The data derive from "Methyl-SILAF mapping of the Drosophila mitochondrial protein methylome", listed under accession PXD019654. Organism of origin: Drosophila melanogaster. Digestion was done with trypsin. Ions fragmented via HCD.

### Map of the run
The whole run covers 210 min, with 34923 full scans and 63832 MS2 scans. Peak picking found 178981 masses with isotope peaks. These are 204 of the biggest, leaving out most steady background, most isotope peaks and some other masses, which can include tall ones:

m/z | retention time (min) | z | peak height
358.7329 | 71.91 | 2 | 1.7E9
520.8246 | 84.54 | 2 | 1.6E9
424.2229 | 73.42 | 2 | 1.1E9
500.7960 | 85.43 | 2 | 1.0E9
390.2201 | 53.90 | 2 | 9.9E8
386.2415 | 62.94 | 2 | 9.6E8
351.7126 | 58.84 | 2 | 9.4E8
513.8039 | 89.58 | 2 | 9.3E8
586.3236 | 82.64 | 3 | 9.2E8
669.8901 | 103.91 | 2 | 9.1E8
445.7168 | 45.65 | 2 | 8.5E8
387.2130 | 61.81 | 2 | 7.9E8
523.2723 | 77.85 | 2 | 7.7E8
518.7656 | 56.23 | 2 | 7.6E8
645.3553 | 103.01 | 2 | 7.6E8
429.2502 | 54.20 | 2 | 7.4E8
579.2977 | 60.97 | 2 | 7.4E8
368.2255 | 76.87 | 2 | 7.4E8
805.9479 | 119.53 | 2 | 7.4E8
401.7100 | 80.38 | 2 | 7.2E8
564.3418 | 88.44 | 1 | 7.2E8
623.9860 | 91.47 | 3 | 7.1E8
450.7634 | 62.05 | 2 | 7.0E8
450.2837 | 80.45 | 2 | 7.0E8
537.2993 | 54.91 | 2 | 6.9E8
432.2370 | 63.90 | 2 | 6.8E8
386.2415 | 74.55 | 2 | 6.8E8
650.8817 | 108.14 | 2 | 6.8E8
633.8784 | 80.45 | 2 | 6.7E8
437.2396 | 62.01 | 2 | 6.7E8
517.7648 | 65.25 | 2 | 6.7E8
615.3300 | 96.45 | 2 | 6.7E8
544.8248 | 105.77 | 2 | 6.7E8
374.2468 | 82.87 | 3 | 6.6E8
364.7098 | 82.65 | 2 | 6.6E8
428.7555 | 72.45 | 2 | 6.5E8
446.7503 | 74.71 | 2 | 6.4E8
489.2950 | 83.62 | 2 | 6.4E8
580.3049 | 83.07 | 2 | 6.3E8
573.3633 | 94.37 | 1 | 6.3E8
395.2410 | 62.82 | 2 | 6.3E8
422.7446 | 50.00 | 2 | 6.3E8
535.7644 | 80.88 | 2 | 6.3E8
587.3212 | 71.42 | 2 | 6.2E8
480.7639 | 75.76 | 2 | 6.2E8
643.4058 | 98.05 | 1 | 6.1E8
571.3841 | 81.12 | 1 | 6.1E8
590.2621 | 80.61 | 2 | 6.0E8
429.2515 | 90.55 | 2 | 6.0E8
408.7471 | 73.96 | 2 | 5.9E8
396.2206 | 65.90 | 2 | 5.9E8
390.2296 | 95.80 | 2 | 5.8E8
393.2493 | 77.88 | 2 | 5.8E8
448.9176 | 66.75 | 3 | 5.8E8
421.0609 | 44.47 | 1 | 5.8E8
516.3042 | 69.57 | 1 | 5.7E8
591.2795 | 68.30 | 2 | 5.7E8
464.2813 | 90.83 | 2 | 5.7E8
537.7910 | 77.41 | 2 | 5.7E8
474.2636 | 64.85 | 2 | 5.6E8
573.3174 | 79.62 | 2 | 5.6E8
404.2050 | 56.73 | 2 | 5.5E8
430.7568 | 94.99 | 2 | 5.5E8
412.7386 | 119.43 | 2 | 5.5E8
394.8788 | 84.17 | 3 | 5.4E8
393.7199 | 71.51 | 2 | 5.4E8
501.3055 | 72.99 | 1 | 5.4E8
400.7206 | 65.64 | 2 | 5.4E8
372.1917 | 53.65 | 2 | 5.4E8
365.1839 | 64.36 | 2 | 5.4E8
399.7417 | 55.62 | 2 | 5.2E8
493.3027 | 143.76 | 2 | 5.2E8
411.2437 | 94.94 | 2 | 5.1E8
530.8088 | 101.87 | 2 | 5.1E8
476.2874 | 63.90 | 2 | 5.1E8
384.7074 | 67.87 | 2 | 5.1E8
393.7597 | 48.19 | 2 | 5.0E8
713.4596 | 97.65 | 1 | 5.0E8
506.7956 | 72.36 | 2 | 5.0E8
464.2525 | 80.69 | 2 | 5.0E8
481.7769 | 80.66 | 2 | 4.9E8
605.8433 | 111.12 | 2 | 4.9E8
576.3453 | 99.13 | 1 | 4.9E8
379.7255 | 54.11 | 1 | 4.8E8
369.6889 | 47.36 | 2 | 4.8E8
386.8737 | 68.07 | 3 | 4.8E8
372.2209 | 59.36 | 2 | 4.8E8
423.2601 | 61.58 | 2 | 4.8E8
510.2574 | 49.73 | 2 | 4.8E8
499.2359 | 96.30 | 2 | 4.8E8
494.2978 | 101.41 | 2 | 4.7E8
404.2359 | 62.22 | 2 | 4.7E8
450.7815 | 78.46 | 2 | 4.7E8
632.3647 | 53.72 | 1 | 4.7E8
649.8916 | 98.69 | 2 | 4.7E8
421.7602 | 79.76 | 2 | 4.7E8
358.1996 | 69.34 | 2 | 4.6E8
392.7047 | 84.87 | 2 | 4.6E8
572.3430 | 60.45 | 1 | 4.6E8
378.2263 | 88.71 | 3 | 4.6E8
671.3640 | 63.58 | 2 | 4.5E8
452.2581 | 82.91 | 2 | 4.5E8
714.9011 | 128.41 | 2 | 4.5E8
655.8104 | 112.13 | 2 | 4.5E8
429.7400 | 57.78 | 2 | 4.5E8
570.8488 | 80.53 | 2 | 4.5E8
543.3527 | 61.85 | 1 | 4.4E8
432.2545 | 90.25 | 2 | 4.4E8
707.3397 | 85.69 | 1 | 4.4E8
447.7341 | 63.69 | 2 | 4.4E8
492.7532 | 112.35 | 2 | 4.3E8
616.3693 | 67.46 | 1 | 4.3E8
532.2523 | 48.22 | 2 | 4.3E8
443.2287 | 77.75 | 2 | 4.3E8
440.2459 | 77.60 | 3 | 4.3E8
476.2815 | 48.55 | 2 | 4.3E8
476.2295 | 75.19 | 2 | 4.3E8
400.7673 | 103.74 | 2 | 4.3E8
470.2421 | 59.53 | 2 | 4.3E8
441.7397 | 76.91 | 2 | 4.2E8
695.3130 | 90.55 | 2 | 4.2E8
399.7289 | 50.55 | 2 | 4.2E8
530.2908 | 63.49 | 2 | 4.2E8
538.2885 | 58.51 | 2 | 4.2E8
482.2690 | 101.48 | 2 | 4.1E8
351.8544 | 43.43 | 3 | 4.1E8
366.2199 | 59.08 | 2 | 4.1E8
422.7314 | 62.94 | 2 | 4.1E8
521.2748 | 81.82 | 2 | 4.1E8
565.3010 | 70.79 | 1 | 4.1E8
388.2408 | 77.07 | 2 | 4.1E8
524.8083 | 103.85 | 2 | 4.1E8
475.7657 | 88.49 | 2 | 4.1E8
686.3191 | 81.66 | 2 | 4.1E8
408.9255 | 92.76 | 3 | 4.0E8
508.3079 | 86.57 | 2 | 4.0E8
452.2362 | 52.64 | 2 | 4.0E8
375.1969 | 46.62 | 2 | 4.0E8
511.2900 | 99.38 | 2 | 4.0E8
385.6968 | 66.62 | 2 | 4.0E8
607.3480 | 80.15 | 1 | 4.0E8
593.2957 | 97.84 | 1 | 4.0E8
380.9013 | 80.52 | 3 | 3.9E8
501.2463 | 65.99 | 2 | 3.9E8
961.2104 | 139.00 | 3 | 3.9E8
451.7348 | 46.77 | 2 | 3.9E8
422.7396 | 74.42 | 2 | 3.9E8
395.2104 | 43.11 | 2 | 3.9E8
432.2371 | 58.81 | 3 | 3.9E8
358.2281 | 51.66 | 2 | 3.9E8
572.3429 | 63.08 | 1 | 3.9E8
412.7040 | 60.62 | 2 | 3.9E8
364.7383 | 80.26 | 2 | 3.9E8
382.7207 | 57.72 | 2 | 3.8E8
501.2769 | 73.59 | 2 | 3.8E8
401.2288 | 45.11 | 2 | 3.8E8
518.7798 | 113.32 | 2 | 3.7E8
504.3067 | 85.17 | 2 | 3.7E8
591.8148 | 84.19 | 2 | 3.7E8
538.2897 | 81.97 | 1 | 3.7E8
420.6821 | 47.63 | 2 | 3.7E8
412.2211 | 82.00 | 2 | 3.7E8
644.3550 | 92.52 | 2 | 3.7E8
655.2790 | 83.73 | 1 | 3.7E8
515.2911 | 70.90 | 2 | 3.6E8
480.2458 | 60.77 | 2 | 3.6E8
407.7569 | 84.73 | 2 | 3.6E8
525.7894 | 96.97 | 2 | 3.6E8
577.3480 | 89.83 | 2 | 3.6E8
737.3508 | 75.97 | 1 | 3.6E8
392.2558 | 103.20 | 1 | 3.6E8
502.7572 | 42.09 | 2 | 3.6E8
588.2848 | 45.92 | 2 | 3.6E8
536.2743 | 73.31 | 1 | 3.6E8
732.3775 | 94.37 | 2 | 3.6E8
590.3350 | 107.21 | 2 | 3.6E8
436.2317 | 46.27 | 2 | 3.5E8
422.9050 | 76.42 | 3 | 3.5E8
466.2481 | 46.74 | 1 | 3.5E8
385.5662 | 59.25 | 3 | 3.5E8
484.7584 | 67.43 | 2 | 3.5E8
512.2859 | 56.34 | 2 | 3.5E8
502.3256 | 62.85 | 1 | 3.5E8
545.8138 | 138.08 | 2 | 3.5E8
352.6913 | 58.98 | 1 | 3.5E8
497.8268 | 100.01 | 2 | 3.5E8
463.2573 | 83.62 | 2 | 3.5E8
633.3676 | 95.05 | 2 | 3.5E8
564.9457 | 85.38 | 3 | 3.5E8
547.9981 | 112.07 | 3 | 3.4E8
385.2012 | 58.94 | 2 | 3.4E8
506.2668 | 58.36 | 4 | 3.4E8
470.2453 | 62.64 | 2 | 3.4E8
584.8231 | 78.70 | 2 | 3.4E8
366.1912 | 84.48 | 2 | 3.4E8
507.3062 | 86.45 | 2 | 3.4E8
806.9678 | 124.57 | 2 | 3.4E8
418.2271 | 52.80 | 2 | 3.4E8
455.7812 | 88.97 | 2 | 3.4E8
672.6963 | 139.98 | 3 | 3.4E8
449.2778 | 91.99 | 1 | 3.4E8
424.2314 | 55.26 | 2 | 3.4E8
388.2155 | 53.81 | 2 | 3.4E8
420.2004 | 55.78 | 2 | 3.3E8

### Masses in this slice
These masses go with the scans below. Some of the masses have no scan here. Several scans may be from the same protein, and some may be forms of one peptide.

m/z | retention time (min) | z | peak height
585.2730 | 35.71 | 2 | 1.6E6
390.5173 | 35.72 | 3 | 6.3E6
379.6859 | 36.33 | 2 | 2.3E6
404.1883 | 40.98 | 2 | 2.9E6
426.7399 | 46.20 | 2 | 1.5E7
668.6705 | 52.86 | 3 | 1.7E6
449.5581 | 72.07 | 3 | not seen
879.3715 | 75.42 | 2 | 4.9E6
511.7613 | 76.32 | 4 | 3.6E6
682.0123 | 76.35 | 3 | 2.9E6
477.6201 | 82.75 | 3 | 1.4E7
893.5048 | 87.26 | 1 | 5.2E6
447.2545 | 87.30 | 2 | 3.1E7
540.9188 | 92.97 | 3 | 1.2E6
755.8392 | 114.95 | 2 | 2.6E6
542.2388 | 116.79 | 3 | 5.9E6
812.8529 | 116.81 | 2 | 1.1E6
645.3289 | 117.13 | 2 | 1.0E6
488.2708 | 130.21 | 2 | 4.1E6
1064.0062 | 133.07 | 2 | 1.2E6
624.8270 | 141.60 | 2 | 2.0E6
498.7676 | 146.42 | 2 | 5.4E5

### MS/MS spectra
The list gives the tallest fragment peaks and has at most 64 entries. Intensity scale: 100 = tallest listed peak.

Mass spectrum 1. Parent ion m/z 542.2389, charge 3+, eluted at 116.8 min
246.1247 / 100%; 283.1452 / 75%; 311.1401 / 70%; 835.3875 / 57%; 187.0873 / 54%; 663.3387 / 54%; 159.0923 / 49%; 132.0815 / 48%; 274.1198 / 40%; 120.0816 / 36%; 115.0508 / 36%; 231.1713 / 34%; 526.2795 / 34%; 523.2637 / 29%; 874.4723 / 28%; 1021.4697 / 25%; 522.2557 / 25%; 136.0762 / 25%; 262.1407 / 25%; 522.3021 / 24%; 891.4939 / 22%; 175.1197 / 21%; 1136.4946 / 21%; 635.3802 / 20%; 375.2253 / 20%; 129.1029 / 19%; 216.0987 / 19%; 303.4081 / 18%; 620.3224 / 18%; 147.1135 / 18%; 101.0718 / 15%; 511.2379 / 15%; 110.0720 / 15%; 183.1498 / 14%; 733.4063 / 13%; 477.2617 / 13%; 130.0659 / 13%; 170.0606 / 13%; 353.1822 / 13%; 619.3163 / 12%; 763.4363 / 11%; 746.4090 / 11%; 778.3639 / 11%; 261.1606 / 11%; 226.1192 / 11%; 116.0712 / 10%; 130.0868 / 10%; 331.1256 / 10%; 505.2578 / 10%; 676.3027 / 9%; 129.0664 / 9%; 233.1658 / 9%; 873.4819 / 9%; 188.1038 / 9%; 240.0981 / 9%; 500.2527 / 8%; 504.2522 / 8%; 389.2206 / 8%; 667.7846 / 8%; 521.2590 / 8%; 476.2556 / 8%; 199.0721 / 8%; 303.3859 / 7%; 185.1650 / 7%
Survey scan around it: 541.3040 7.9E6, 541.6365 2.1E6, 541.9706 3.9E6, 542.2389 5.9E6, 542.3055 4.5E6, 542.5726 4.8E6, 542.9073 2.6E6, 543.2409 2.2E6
Call: SWNTDWGDHGFFR
Confidence: 99%
Lower-ranked matches: none in contention
Source protein: Cathepsin B, isoform A (CtsB, Q9VY87)
Fragment annotation:
246.1247 a2
835.3875 y7
663.3387 y5
159.0923 imm W
274.1198 b2
120.0816 imm F
526.2795 y4
1021.4697 y8
175.1197 y1
1136.4946 y9
511.2379 y8(2+)
110.0720 imm H
778.3639 y6
331.1256 internal NTD
676.3027 y11(2+)
667.7846 y11-NH3(2+)

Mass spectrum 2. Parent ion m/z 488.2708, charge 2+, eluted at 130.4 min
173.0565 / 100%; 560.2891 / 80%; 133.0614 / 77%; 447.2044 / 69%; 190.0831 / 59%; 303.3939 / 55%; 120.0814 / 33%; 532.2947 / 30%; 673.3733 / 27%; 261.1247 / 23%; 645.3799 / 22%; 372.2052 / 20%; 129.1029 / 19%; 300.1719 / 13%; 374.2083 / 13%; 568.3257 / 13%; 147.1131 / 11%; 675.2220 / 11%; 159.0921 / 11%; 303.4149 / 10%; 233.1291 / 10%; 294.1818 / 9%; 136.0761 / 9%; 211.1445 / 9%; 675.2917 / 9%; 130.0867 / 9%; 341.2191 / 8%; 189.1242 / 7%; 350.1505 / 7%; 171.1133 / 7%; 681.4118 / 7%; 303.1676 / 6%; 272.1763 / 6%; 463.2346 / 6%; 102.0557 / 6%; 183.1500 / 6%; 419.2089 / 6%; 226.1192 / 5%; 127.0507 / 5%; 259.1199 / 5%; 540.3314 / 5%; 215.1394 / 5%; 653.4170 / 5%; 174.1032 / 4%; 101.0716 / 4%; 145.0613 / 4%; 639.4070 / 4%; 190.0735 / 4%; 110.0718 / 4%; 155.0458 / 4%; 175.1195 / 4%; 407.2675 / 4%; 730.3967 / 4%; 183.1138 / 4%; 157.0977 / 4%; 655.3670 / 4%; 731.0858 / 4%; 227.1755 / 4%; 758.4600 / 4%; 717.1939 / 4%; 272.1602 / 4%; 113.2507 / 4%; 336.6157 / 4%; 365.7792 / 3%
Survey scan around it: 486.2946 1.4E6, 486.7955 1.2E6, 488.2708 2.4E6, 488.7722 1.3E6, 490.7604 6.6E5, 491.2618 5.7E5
Call: IPYWLIGN
Confidence: 98%
Lower-ranked matches: none in contention
Source protein: Cathepsin B, isoform A (CtsB, Q9VY87)
Fragment annotation:
173.0565 y2-NH3
560.2891 b4
133.0614 y1
447.2044 internal PYW
190.0831 y2
532.2947 a4
673.3733 b5
261.1247 internal PY
645.3799 a5
300.1719 internal WL
374.2083 b3
159.0921 imm W
233.1291 internal PY-CO
136.0761 imm Y
211.1445 b2
350.1505 internal YW
171.1133 internal IG
303.1676 y3
272.1763 internal WL-CO
463.2346 internal YWL
183.1500 a2
730.3967 internal PYWLIG
655.3670 b5-H2O
227.1755 internal LI

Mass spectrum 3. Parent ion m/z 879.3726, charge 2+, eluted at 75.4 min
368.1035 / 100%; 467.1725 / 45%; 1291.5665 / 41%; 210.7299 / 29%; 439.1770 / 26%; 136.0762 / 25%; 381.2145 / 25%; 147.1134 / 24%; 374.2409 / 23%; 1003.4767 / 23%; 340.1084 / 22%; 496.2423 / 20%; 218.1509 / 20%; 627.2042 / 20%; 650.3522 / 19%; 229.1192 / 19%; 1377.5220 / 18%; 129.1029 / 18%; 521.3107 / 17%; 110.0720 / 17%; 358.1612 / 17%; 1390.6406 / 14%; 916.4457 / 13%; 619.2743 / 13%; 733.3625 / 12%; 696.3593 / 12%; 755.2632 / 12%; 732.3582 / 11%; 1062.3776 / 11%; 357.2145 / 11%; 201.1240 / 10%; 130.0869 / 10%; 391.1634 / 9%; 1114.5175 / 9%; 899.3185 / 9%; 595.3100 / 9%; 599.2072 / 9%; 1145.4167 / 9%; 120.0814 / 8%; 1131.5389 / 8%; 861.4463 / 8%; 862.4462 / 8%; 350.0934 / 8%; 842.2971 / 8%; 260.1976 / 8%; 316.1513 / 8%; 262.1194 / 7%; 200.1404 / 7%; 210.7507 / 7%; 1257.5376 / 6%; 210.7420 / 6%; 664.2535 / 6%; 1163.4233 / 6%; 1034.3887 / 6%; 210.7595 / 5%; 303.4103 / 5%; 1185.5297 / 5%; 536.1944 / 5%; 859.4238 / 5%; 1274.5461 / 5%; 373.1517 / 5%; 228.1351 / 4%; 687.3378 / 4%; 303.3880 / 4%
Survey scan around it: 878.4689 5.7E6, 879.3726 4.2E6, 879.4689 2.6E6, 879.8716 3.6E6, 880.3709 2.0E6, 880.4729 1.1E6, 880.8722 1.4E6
Call: C[+39.9949]SHVC[+57.0215]QSGYTVDYAK
Confidence: 70%
Lower-ranked matches: none in contention
Source protein: Cathepsin B, isoform A (CtsB, Q9VY87), if the peptide is right
Fragment annotation:
368.1035 b3
467.1725 b4
1291.5665 y11
439.1770 a4
136.0762 imm Y
381.2145 y3
147.1134 y1
1003.4767 y9
340.1084 a3
496.2423 y4
218.1509 y2
627.2042 b5
1377.5220 b12
129.1029 y1-H2O
110.0720 imm H
1390.6406 y12
916.4457 y8
696.3593 y6
755.2632 b6
1062.3776 b9
201.1240 y2-NH3
130.0869 y1-NH3
1114.5175 y10-NH3
899.3185 b8
595.3100 y5
599.2072 a5
1145.4167 b10-H2O
1131.5389 y10
350.0934 b3-H2O
842.2971 b7
316.1513 internal TVD
200.1404 y2-H2O
1163.4233 b10
1034.3887 a9
859.4238 y7
1274.5461 y11-NH3

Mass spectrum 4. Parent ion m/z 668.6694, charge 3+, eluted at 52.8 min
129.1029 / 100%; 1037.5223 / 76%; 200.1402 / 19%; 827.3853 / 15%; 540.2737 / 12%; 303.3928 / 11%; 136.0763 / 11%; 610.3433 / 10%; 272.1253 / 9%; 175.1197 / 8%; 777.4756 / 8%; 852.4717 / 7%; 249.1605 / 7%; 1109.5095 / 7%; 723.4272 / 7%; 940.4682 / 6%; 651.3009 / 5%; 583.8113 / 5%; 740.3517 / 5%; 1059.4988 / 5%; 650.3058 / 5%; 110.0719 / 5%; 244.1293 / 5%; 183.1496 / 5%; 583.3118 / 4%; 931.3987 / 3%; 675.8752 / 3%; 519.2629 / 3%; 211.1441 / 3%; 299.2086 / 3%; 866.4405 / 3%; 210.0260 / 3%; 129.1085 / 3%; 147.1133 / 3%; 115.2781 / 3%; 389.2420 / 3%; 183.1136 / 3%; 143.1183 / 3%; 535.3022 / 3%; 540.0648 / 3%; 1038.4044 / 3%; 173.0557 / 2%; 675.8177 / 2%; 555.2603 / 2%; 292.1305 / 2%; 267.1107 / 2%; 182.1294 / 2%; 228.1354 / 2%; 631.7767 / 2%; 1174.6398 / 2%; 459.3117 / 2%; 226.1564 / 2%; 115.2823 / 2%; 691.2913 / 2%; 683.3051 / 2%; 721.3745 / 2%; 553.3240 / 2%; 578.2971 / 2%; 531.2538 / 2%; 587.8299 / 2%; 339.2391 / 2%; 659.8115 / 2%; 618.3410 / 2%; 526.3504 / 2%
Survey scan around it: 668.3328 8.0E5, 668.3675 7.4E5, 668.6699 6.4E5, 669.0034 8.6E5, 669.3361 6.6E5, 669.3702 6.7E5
Call: DGVYQHEHGKELGGHAIR at M+1
Confidence: 90%
Lower-ranked matches: none in contention
Source protein: Cathepsin B, isoform A (CtsB, Q9VY87)
Fragment annotation:
136.0763 imm Y
610.3433 y6
272.1253 b3
175.1197 y1
852.4717 y8
723.4272 y7
110.0719 imm H
244.1293 a3
866.4405 y15(2+)
173.0557 b2
631.7767 b11-H2O(2+)
1174.6398 y11
553.3240 y5
587.8299 y11(2+)

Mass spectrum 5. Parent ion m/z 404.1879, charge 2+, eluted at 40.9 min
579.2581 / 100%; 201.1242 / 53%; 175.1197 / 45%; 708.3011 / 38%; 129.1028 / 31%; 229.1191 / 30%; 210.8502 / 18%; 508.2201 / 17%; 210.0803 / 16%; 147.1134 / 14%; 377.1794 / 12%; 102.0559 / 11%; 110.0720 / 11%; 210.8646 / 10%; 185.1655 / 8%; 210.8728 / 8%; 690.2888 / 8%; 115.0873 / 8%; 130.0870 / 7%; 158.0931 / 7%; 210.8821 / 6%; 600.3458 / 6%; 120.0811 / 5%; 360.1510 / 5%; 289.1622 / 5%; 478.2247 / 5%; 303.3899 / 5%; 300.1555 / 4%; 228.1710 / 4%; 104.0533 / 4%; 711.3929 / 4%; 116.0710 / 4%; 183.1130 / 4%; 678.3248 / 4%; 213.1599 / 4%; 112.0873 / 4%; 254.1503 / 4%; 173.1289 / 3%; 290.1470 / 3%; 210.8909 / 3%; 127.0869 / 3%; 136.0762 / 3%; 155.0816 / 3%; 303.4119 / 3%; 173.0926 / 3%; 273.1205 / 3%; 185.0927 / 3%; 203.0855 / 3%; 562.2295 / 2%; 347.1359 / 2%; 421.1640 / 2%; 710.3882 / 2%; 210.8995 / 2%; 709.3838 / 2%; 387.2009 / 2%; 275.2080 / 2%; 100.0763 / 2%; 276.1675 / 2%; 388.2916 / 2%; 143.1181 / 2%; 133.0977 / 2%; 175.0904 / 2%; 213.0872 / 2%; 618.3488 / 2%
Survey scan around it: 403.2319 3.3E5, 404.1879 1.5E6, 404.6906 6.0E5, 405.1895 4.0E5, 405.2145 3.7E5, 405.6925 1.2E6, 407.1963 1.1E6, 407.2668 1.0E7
Call: VEAMSDR
Confidence: 99%
Lower-ranked matches: none in contention
Source protein: Cathepsin B, isoform A (CtsB, Q9VY87)
Fragment annotation:
579.2581 y5
201.1242 a2
175.1197 y1
708.3011 y6
229.1191 b2
508.2201 y4
377.1794 y3
102.0559 imm E
690.2888 y6-H2O
158.0931 y1-NH3
360.1510 y3-NH3
300.1555 b3
104.0533 imm M
112.0873 imm R-NH3
290.1470 y2
273.1205 y2-NH3
203.0855 internal AM
562.2295 y5-NH3
175.0904 internal AM-CO

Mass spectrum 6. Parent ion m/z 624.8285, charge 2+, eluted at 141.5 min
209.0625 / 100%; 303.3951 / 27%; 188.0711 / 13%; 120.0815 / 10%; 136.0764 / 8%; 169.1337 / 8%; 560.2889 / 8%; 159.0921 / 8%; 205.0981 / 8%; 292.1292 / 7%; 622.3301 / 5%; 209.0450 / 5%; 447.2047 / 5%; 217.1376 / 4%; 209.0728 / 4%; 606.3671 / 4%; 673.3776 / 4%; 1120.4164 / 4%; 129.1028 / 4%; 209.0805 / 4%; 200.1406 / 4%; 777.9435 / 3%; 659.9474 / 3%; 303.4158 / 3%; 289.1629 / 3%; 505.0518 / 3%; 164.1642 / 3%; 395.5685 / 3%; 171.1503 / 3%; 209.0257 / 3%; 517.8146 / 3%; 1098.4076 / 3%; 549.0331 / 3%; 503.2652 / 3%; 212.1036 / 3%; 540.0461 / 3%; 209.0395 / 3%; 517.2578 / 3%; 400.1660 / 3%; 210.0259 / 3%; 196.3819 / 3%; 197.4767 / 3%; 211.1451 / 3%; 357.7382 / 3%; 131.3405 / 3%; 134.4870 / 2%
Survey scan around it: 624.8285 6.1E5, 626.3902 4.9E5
Compared with scan 2, this peptide measures about 273.12 Da heavier. Shared peaks include scan 2's b2, b4 and b5.
Call: IPYWLIGNSW
Confidence: 85%
Lower-ranked matches: none in contention
Source protein: Cathepsin B, isoform A (CtsB, Q9VY87)
Fragment annotation:
136.0764 imm Y
560.2889 b4
159.0921 imm W
205.0981 y1
292.1292 y2
673.3776 b5
211.1451 b2

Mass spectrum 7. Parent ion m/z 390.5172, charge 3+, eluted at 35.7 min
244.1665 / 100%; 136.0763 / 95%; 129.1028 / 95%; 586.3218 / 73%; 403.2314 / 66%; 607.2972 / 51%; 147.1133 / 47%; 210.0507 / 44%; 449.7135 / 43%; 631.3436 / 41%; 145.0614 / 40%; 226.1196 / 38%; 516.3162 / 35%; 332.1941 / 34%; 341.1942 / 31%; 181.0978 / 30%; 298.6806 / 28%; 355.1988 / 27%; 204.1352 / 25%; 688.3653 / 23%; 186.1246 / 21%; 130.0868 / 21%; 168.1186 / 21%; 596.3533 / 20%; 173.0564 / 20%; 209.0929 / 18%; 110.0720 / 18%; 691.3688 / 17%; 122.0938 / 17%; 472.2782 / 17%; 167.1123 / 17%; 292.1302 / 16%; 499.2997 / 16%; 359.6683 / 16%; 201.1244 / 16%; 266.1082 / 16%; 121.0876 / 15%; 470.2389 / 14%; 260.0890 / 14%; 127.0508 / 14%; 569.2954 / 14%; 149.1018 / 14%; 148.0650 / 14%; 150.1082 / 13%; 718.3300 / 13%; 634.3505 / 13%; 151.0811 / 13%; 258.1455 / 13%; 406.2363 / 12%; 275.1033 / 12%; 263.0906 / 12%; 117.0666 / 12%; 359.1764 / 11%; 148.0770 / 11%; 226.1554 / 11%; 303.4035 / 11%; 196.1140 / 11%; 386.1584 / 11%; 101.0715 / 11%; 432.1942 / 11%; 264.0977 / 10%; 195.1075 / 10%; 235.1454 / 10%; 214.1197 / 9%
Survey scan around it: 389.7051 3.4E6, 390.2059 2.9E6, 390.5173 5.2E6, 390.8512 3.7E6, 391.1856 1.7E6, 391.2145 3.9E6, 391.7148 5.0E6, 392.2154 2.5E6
Call: DGVYQHEHGK
Confidence: 99%
Lower-ranked matches: none in contention
Source protein: Cathepsin B, isoform A (CtsB, Q9VY87)
Fragment annotation:
136.0763 imm Y
129.1028 y1-H2O
607.2972 y5
147.1133 y1
449.7135 y7(2+)
145.0614 a2
341.1942 y3
204.1352 y2
186.1246 y2-H2O
130.0868 y1-NH3
173.0564 b2
110.0720 imm H
359.6683 y6-NH3(2+)
470.2389 y4
718.3300 y6-NH3
359.1764 y6-H2O(2+)
101.0715 imm Q

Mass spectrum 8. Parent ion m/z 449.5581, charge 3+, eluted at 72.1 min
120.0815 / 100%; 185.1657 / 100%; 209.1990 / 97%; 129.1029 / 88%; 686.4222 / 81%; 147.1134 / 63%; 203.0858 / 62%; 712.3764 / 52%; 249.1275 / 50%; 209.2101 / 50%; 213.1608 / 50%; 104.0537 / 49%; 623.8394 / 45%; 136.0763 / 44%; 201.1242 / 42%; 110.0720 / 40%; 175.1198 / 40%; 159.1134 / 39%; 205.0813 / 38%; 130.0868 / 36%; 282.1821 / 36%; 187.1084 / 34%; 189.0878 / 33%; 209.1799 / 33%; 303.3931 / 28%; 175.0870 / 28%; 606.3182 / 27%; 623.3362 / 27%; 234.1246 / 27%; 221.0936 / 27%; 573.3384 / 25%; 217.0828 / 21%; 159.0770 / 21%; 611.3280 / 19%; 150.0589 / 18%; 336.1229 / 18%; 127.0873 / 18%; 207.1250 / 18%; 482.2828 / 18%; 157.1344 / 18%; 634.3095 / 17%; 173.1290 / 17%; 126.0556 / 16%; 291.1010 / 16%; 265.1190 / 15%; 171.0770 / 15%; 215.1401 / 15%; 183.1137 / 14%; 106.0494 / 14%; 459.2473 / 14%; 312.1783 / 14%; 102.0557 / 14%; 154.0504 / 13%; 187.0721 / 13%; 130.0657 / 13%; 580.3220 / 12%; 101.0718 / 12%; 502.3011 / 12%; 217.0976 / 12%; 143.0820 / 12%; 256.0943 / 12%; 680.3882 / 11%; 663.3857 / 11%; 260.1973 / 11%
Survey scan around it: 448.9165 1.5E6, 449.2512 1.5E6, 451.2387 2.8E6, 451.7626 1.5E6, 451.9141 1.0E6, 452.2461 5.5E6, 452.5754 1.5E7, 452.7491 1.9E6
Call: NFDASVTEGHIR at M+1
Confidence: 75%
Lower-ranked matches: none in contention
Source protein: Cathepsin B, isoform A (CtsB, Q9VY87), if the peptide is right
Fragment annotation:
120.0815 imm F
712.3764 y6
110.0720 imm H
175.1198 y1
234.1246 a2
611.3280 y5
482.2828 y4
102.0557 imm E

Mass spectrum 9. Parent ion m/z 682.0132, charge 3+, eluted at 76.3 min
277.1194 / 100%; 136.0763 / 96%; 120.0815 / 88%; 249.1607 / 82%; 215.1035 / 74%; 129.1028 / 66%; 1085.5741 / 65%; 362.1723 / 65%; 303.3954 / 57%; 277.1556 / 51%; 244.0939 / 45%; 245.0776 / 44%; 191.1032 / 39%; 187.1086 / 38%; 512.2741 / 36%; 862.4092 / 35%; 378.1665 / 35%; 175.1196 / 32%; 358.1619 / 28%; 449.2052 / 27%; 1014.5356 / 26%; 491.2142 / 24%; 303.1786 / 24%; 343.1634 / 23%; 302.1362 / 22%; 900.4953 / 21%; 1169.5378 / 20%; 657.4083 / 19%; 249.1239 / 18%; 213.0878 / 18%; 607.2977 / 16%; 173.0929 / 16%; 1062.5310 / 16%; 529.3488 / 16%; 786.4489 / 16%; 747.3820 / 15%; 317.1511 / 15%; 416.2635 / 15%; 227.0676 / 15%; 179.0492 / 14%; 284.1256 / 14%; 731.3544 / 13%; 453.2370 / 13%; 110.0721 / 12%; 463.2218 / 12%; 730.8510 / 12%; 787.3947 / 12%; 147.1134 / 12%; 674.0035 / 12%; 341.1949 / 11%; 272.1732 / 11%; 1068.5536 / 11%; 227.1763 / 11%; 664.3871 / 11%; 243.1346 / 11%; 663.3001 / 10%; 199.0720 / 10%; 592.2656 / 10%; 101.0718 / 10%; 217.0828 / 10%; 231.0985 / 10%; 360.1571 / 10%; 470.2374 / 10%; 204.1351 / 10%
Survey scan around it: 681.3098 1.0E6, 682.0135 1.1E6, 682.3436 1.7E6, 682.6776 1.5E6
Against scan 7, the neutral mass is about 874.49 Da heavier. Recurring here: that scan's y1, y2, y3, y4 and y5.
Call: EDLILYKDGVYQHEHGK
Confidence: 99%
Lower-ranked matches: none in contention
Source protein: Cathepsin B, isoform A (CtsB, Q9VY87)
Fragment annotation:
136.0763 imm Y
129.1028 y1-H2O
245.0776 b2
187.1086 y2-NH3
358.1619 b3
1169.5378 y10
607.2977 y5
227.0676 b2-H2O
731.3544 y12(2+) iso1
453.2370 b4-H2O
110.0721 imm H
730.8510 y12(2+)
787.3947 y13(2+)
147.1134 y1
341.1949 y3
101.0718 imm Q
217.0828 a2
470.2374 y4
204.1351 y2

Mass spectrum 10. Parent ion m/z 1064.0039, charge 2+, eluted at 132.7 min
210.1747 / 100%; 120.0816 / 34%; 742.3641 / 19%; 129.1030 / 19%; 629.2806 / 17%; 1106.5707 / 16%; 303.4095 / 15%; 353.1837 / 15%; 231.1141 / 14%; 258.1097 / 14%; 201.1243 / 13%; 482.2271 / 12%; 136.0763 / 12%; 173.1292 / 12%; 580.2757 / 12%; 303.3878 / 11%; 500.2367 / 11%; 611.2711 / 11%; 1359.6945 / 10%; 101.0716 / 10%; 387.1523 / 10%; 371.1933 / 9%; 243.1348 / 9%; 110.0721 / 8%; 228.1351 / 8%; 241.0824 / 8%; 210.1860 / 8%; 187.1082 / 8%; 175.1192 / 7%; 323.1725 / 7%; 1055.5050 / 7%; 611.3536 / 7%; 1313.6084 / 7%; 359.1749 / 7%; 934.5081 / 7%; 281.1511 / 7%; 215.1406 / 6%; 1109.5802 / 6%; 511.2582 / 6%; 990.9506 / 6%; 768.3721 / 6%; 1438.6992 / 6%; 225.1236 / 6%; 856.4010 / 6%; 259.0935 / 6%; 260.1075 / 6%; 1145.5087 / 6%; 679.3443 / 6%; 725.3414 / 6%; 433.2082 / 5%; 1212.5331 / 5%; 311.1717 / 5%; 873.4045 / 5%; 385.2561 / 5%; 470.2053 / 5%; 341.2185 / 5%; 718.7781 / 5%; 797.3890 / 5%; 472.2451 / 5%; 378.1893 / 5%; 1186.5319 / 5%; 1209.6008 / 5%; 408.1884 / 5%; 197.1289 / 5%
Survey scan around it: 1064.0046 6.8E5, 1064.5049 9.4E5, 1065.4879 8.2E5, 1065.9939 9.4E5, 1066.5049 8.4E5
Call: EIQEEIMTNGPVEGAFTVY
Confidence: 90%
Lower-ranked matches: none in contention
Source protein: Cathepsin B, isoform A (CtsB, Q9VY87)
Fragment annotation:
120.0816 imm F
742.3641 b6
629.2806 b5
353.1837 b3-H2O
258.1097 internal EGA
482.2271 b4-H2O
136.0763 imm Y
500.2367 b4
611.2711 b5-H2O
101.0716 imm Q
387.1523 internal QEE
371.1933 b3
243.1348 b2
281.1511 y2
215.1406 a2
511.2582 y4-H2O
225.1236 b2-H2O
1145.5087 b10
725.3414 b6-NH3
873.4045 b7
472.2451 a4

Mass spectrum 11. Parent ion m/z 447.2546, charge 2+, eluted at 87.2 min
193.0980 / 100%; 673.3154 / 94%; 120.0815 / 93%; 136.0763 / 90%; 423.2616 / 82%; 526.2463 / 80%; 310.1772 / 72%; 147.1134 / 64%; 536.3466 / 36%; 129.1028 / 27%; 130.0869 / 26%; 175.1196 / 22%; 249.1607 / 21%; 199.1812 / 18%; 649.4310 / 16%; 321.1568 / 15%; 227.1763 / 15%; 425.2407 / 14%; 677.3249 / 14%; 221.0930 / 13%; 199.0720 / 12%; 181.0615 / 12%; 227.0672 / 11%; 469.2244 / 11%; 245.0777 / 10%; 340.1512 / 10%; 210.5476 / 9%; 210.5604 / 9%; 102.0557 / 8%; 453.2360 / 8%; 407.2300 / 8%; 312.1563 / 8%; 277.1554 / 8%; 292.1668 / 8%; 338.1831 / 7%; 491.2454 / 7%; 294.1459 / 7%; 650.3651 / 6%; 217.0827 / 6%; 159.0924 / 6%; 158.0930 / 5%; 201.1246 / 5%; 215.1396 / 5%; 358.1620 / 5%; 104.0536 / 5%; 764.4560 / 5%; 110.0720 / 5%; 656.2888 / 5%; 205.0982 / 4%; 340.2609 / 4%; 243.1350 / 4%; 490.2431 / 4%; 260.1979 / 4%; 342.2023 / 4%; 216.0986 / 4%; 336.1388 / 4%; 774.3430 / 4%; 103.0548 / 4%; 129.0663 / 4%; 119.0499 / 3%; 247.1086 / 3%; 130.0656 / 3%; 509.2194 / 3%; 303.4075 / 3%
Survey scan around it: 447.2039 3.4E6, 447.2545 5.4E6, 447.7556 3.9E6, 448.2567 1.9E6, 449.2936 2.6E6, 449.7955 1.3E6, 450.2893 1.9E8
Against scan 9, the neutral mass is about 1150.52 Da lighter. Shared peaks include that scan's b2, b3 and y1.
Call: EDLILYK
Confidence: 99%
Lower-ranked matches: none in contention
Source protein: Cathepsin B, isoform A (CtsB, Q9VY87)
Fragment annotation:
136.0763 imm Y
423.2616 y3
310.1772 y2
147.1134 y1
536.3466 y4
129.1028 y1-H2O
130.0869 y1-NH3
649.4310 y5
227.0672 b2-H2O
245.0777 b2
340.1512 b3-H2O
102.0557 a1
453.2360 b4-H2O
292.1668 y2-H2O
217.0827 a2
358.1620 b3
764.4560 y6
340.2609 internal LIL
342.2023 internal DLI

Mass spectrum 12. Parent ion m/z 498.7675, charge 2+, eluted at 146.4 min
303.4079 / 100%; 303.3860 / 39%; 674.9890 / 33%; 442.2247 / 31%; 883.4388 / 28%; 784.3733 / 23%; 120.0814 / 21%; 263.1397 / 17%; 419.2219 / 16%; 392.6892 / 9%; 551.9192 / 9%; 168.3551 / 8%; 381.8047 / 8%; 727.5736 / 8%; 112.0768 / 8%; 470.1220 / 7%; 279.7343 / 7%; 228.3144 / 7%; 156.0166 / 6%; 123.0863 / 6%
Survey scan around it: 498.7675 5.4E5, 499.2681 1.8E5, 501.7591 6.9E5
Call: no reliable match

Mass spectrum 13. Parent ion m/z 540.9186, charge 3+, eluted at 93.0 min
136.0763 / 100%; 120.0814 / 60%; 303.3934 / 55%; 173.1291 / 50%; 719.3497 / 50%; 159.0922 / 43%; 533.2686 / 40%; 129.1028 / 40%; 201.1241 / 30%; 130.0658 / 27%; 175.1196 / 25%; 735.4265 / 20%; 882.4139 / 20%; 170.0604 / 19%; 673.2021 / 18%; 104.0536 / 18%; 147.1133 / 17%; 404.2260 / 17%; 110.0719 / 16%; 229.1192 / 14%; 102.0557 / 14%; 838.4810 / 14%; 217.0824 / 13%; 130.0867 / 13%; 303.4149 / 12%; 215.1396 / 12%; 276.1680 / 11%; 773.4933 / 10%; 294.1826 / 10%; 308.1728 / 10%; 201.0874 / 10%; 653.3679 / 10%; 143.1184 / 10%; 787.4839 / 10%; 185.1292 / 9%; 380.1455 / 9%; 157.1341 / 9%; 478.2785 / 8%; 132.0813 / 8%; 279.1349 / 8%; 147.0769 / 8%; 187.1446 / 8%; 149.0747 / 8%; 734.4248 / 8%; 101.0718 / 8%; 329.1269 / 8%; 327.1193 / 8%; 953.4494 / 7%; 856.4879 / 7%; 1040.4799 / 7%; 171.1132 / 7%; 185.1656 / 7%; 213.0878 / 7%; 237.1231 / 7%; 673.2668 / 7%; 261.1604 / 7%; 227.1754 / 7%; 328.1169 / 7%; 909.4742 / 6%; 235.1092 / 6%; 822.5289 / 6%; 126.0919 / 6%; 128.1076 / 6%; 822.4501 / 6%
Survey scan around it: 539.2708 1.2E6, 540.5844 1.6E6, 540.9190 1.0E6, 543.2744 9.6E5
Call: unassigned

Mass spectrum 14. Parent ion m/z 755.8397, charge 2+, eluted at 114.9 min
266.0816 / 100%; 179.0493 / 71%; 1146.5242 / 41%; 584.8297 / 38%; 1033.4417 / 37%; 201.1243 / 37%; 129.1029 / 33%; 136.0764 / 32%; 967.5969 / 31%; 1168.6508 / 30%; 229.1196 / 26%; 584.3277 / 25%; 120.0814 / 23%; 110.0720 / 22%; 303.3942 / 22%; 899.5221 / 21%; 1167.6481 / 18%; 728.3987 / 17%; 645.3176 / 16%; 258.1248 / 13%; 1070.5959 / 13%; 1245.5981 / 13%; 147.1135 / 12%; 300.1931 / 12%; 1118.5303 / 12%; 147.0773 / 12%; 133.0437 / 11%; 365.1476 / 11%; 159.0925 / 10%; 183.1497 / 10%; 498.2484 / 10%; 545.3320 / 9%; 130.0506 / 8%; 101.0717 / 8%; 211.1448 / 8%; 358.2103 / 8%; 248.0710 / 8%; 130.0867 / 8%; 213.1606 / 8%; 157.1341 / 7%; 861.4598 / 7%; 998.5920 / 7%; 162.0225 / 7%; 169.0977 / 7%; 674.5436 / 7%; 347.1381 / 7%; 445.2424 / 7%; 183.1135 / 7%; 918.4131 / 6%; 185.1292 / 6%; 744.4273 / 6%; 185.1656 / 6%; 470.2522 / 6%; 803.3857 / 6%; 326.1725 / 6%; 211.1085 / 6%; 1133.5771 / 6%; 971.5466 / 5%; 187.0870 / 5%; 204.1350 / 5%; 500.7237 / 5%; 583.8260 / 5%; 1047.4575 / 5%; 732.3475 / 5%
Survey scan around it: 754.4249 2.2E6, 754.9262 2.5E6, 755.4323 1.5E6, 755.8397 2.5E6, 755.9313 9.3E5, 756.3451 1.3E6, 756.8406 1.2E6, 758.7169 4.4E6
Call: VNFHFSADDLVSC[+57.0215]
Confidence: 99%
Lower-ranked matches: none in contention
Source protein: Cathepsin B, isoform A (CtsB, Q9VY87)
Fragment annotation:
266.0816 y2
179.0493 y1
1146.5242 b10
1033.4417 b9
120.0814 imm F
110.0720 imm H
645.3176 b5
1245.5981 b11
300.1931 internal LVS
1118.5303 a10
133.0437 imm C(cam)
365.1476 y3
498.2484 b4
248.0710 y2-H2O
347.1381 y3-H2O
918.4131 b8
470.2522 a4
803.3857 b7
732.3475 b6

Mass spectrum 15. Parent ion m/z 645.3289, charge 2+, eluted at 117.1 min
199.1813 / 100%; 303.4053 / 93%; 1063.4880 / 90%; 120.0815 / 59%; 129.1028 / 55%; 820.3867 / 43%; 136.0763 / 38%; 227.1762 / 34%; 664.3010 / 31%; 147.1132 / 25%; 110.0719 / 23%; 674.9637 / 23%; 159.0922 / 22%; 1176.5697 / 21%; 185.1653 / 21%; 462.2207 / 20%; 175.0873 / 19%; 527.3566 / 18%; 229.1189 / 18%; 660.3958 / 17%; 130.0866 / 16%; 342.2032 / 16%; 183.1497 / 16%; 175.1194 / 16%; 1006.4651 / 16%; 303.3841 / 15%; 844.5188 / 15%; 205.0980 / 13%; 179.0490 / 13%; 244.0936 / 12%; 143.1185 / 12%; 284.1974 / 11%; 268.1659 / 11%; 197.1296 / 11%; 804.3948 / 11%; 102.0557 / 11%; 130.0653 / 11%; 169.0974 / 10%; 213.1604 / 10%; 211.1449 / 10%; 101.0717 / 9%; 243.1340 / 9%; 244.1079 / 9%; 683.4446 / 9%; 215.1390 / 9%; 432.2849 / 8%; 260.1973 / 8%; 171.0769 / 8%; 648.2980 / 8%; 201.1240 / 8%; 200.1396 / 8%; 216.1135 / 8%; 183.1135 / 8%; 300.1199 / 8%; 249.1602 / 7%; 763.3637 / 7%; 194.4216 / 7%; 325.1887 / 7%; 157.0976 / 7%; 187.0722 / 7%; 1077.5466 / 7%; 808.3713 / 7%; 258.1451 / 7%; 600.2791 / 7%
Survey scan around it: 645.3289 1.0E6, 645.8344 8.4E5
Call: ILGWGVW[+15.9949]GEEK
Confidence: 40%
Lower-ranked matches: none in contention
Source protein: Cathepsin B, isoform A (CtsB, Q9VY87), if the peptide is right
Fragment annotation:
199.1813 a2
1063.4880 y9
129.1028 y1-H2O
820.3867 y7
227.1762 b2
664.3010 y5
147.1132 y1
159.0922 imm W
1176.5697 y10
462.2207 y4
130.0866 y1-NH3
1006.4651 y8
284.1974 b3
102.0557 imm E
763.3637 y6
258.1451 y2-H2O

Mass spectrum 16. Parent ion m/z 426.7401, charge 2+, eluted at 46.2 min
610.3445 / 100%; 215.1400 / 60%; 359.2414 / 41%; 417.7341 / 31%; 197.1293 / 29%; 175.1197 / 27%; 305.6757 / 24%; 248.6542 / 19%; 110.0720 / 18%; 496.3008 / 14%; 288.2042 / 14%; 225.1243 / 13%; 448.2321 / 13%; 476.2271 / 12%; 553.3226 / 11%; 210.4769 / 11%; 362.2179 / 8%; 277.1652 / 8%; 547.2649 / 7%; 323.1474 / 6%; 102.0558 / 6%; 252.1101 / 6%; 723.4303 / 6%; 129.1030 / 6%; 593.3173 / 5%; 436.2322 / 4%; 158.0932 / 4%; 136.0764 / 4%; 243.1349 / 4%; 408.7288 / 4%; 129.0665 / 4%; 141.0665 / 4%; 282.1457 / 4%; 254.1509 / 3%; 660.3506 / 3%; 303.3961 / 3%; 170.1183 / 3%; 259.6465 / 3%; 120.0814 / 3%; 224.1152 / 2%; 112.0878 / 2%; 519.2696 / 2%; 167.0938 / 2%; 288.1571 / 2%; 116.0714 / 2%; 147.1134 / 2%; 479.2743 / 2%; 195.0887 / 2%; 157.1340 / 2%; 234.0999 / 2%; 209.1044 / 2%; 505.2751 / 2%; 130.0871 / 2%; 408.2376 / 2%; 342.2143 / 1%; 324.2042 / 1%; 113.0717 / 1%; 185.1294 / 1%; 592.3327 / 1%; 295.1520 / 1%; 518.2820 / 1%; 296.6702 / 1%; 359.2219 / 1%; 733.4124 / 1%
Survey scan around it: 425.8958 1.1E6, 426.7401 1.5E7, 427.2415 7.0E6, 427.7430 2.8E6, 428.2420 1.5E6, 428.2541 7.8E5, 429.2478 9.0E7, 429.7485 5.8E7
Call: ELGGHAIR
Confidence: 99%
Lower-ranked matches: none in contention
Source protein: Cathepsin B, isoform A (CtsB, Q9VY87)
Fragment annotation:
610.3445 y6
215.1400 a2
359.2414 y3
417.7341 precursor-H2O(2+)
175.1197 y1
305.6757 y6(2+)
248.6542 y4(2+)
110.0720 imm H
496.3008 y4
288.2042 y2
225.1243 b2-H2O
476.2271 b5-H2O
553.3226 y5
362.2179 y7(2+)
277.1652 y5(2+)
547.2649 b6-H2O
323.1474 internal GGHA
102.0558 a1
252.1101 internal GGH
723.4303 y7
593.3173 y6-NH3
158.0932 y1-NH3
243.1349 b2
282.1457 b3-H2O
660.3506 b7-H2O
112.0878 imm R-NH3
167.0938 internal GH-CO
479.2743 y4-NH3
195.0887 internal GH
157.1340 internal AI-CO
209.1044 internal HA
342.2143 y3-NH3
185.1294 internal AI

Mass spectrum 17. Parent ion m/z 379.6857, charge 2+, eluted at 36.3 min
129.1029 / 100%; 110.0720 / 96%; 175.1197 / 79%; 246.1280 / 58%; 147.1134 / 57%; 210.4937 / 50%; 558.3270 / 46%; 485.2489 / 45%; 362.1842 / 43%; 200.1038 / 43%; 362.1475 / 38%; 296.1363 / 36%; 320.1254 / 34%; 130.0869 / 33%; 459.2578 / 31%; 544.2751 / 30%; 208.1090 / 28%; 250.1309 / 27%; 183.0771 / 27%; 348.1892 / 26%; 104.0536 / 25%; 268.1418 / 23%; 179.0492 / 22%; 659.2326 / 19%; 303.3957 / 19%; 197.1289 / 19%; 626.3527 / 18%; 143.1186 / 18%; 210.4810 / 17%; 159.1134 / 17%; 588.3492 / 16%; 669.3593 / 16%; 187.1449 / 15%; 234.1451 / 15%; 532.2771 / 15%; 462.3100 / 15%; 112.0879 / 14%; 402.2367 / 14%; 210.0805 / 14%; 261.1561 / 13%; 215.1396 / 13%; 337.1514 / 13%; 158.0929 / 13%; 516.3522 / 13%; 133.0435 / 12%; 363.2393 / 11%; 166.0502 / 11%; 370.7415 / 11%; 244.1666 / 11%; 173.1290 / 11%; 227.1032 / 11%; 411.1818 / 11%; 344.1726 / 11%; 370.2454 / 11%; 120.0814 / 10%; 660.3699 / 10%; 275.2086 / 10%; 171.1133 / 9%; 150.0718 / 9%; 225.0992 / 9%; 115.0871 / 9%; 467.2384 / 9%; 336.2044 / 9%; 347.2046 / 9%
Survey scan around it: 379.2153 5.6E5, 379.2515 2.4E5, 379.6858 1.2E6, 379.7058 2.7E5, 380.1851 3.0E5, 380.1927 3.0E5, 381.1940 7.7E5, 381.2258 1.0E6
Call: C[+57.0215]IHSGGK
Confidence: 95%
Lower-ranked matches: none in contention
Source protein: Cathepsin B, isoform A (CtsB, Q9VY87)
Fragment annotation:
129.1029 y1-H2O
110.0720 imm H
246.1280 a2
147.1134 y1
485.2489 y5
130.0869 y1-NH3
348.1892 y4
261.1561 y3
133.0435 a1
411.1818 b3
467.2384 y5-H2O

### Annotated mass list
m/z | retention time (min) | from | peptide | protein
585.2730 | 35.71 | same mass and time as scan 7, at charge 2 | DGVYQHEHGK | CtsB
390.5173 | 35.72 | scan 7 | DGVYQHEHGK | CtsB
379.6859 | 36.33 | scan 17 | C[+57.0215]IHSGGK | CtsB
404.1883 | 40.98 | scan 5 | VEAMSDR | CtsB
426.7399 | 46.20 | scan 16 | ELGGHAIR | CtsB
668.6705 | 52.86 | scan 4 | DGVYQHEHGKELGGHAIR at M+1 | CtsB
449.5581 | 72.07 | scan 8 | NFDASVTEGHIR at M+1 (uncertain) | CtsB, if the peptide is right
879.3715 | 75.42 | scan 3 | C[+39.9949]SHVC[+57.0215]QSGYTVDYAK (uncertain) | CtsB, if the peptide is right
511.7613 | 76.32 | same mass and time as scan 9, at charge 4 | EDLILYKDGVYQHEHGK | CtsB
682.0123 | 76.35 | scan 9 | EDLILYKDGVYQHEHGK | CtsB
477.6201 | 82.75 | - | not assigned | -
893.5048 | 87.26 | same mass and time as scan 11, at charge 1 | EDLILYK | CtsB
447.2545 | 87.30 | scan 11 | EDLILYK | CtsB
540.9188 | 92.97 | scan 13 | not assigned | -
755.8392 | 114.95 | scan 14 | VNFHFSADDLVSC[+57.0215] | CtsB
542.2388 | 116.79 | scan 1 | SWNTDWGDHGFFR | CtsB
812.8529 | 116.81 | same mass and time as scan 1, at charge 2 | SWNTDWGDHGFFR | CtsB
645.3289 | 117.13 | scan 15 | ILGWGVW[+15.9949]GEEK (only a guess) | CtsB, if the peptide is right
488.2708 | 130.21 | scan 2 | IPYWLIGN | CtsB
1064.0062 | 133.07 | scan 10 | EIQEEIMTNGPVEGAFTVY | CtsB
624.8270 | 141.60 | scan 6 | IPYWLIGNSW | CtsB
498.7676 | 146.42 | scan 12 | not assigned | -

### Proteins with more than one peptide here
- Scans 1, 2, 4, 5, 6, 7, 9, 10, 11, 14, 16 and 17: 12 peptides of Cathepsin B, isoform A (CtsB, Q9VY87). These scans cover residues 121-127, 129-148, 244-287 and 299-319 of its 340 residues. Scans 3, 8 and 15 may belong here too.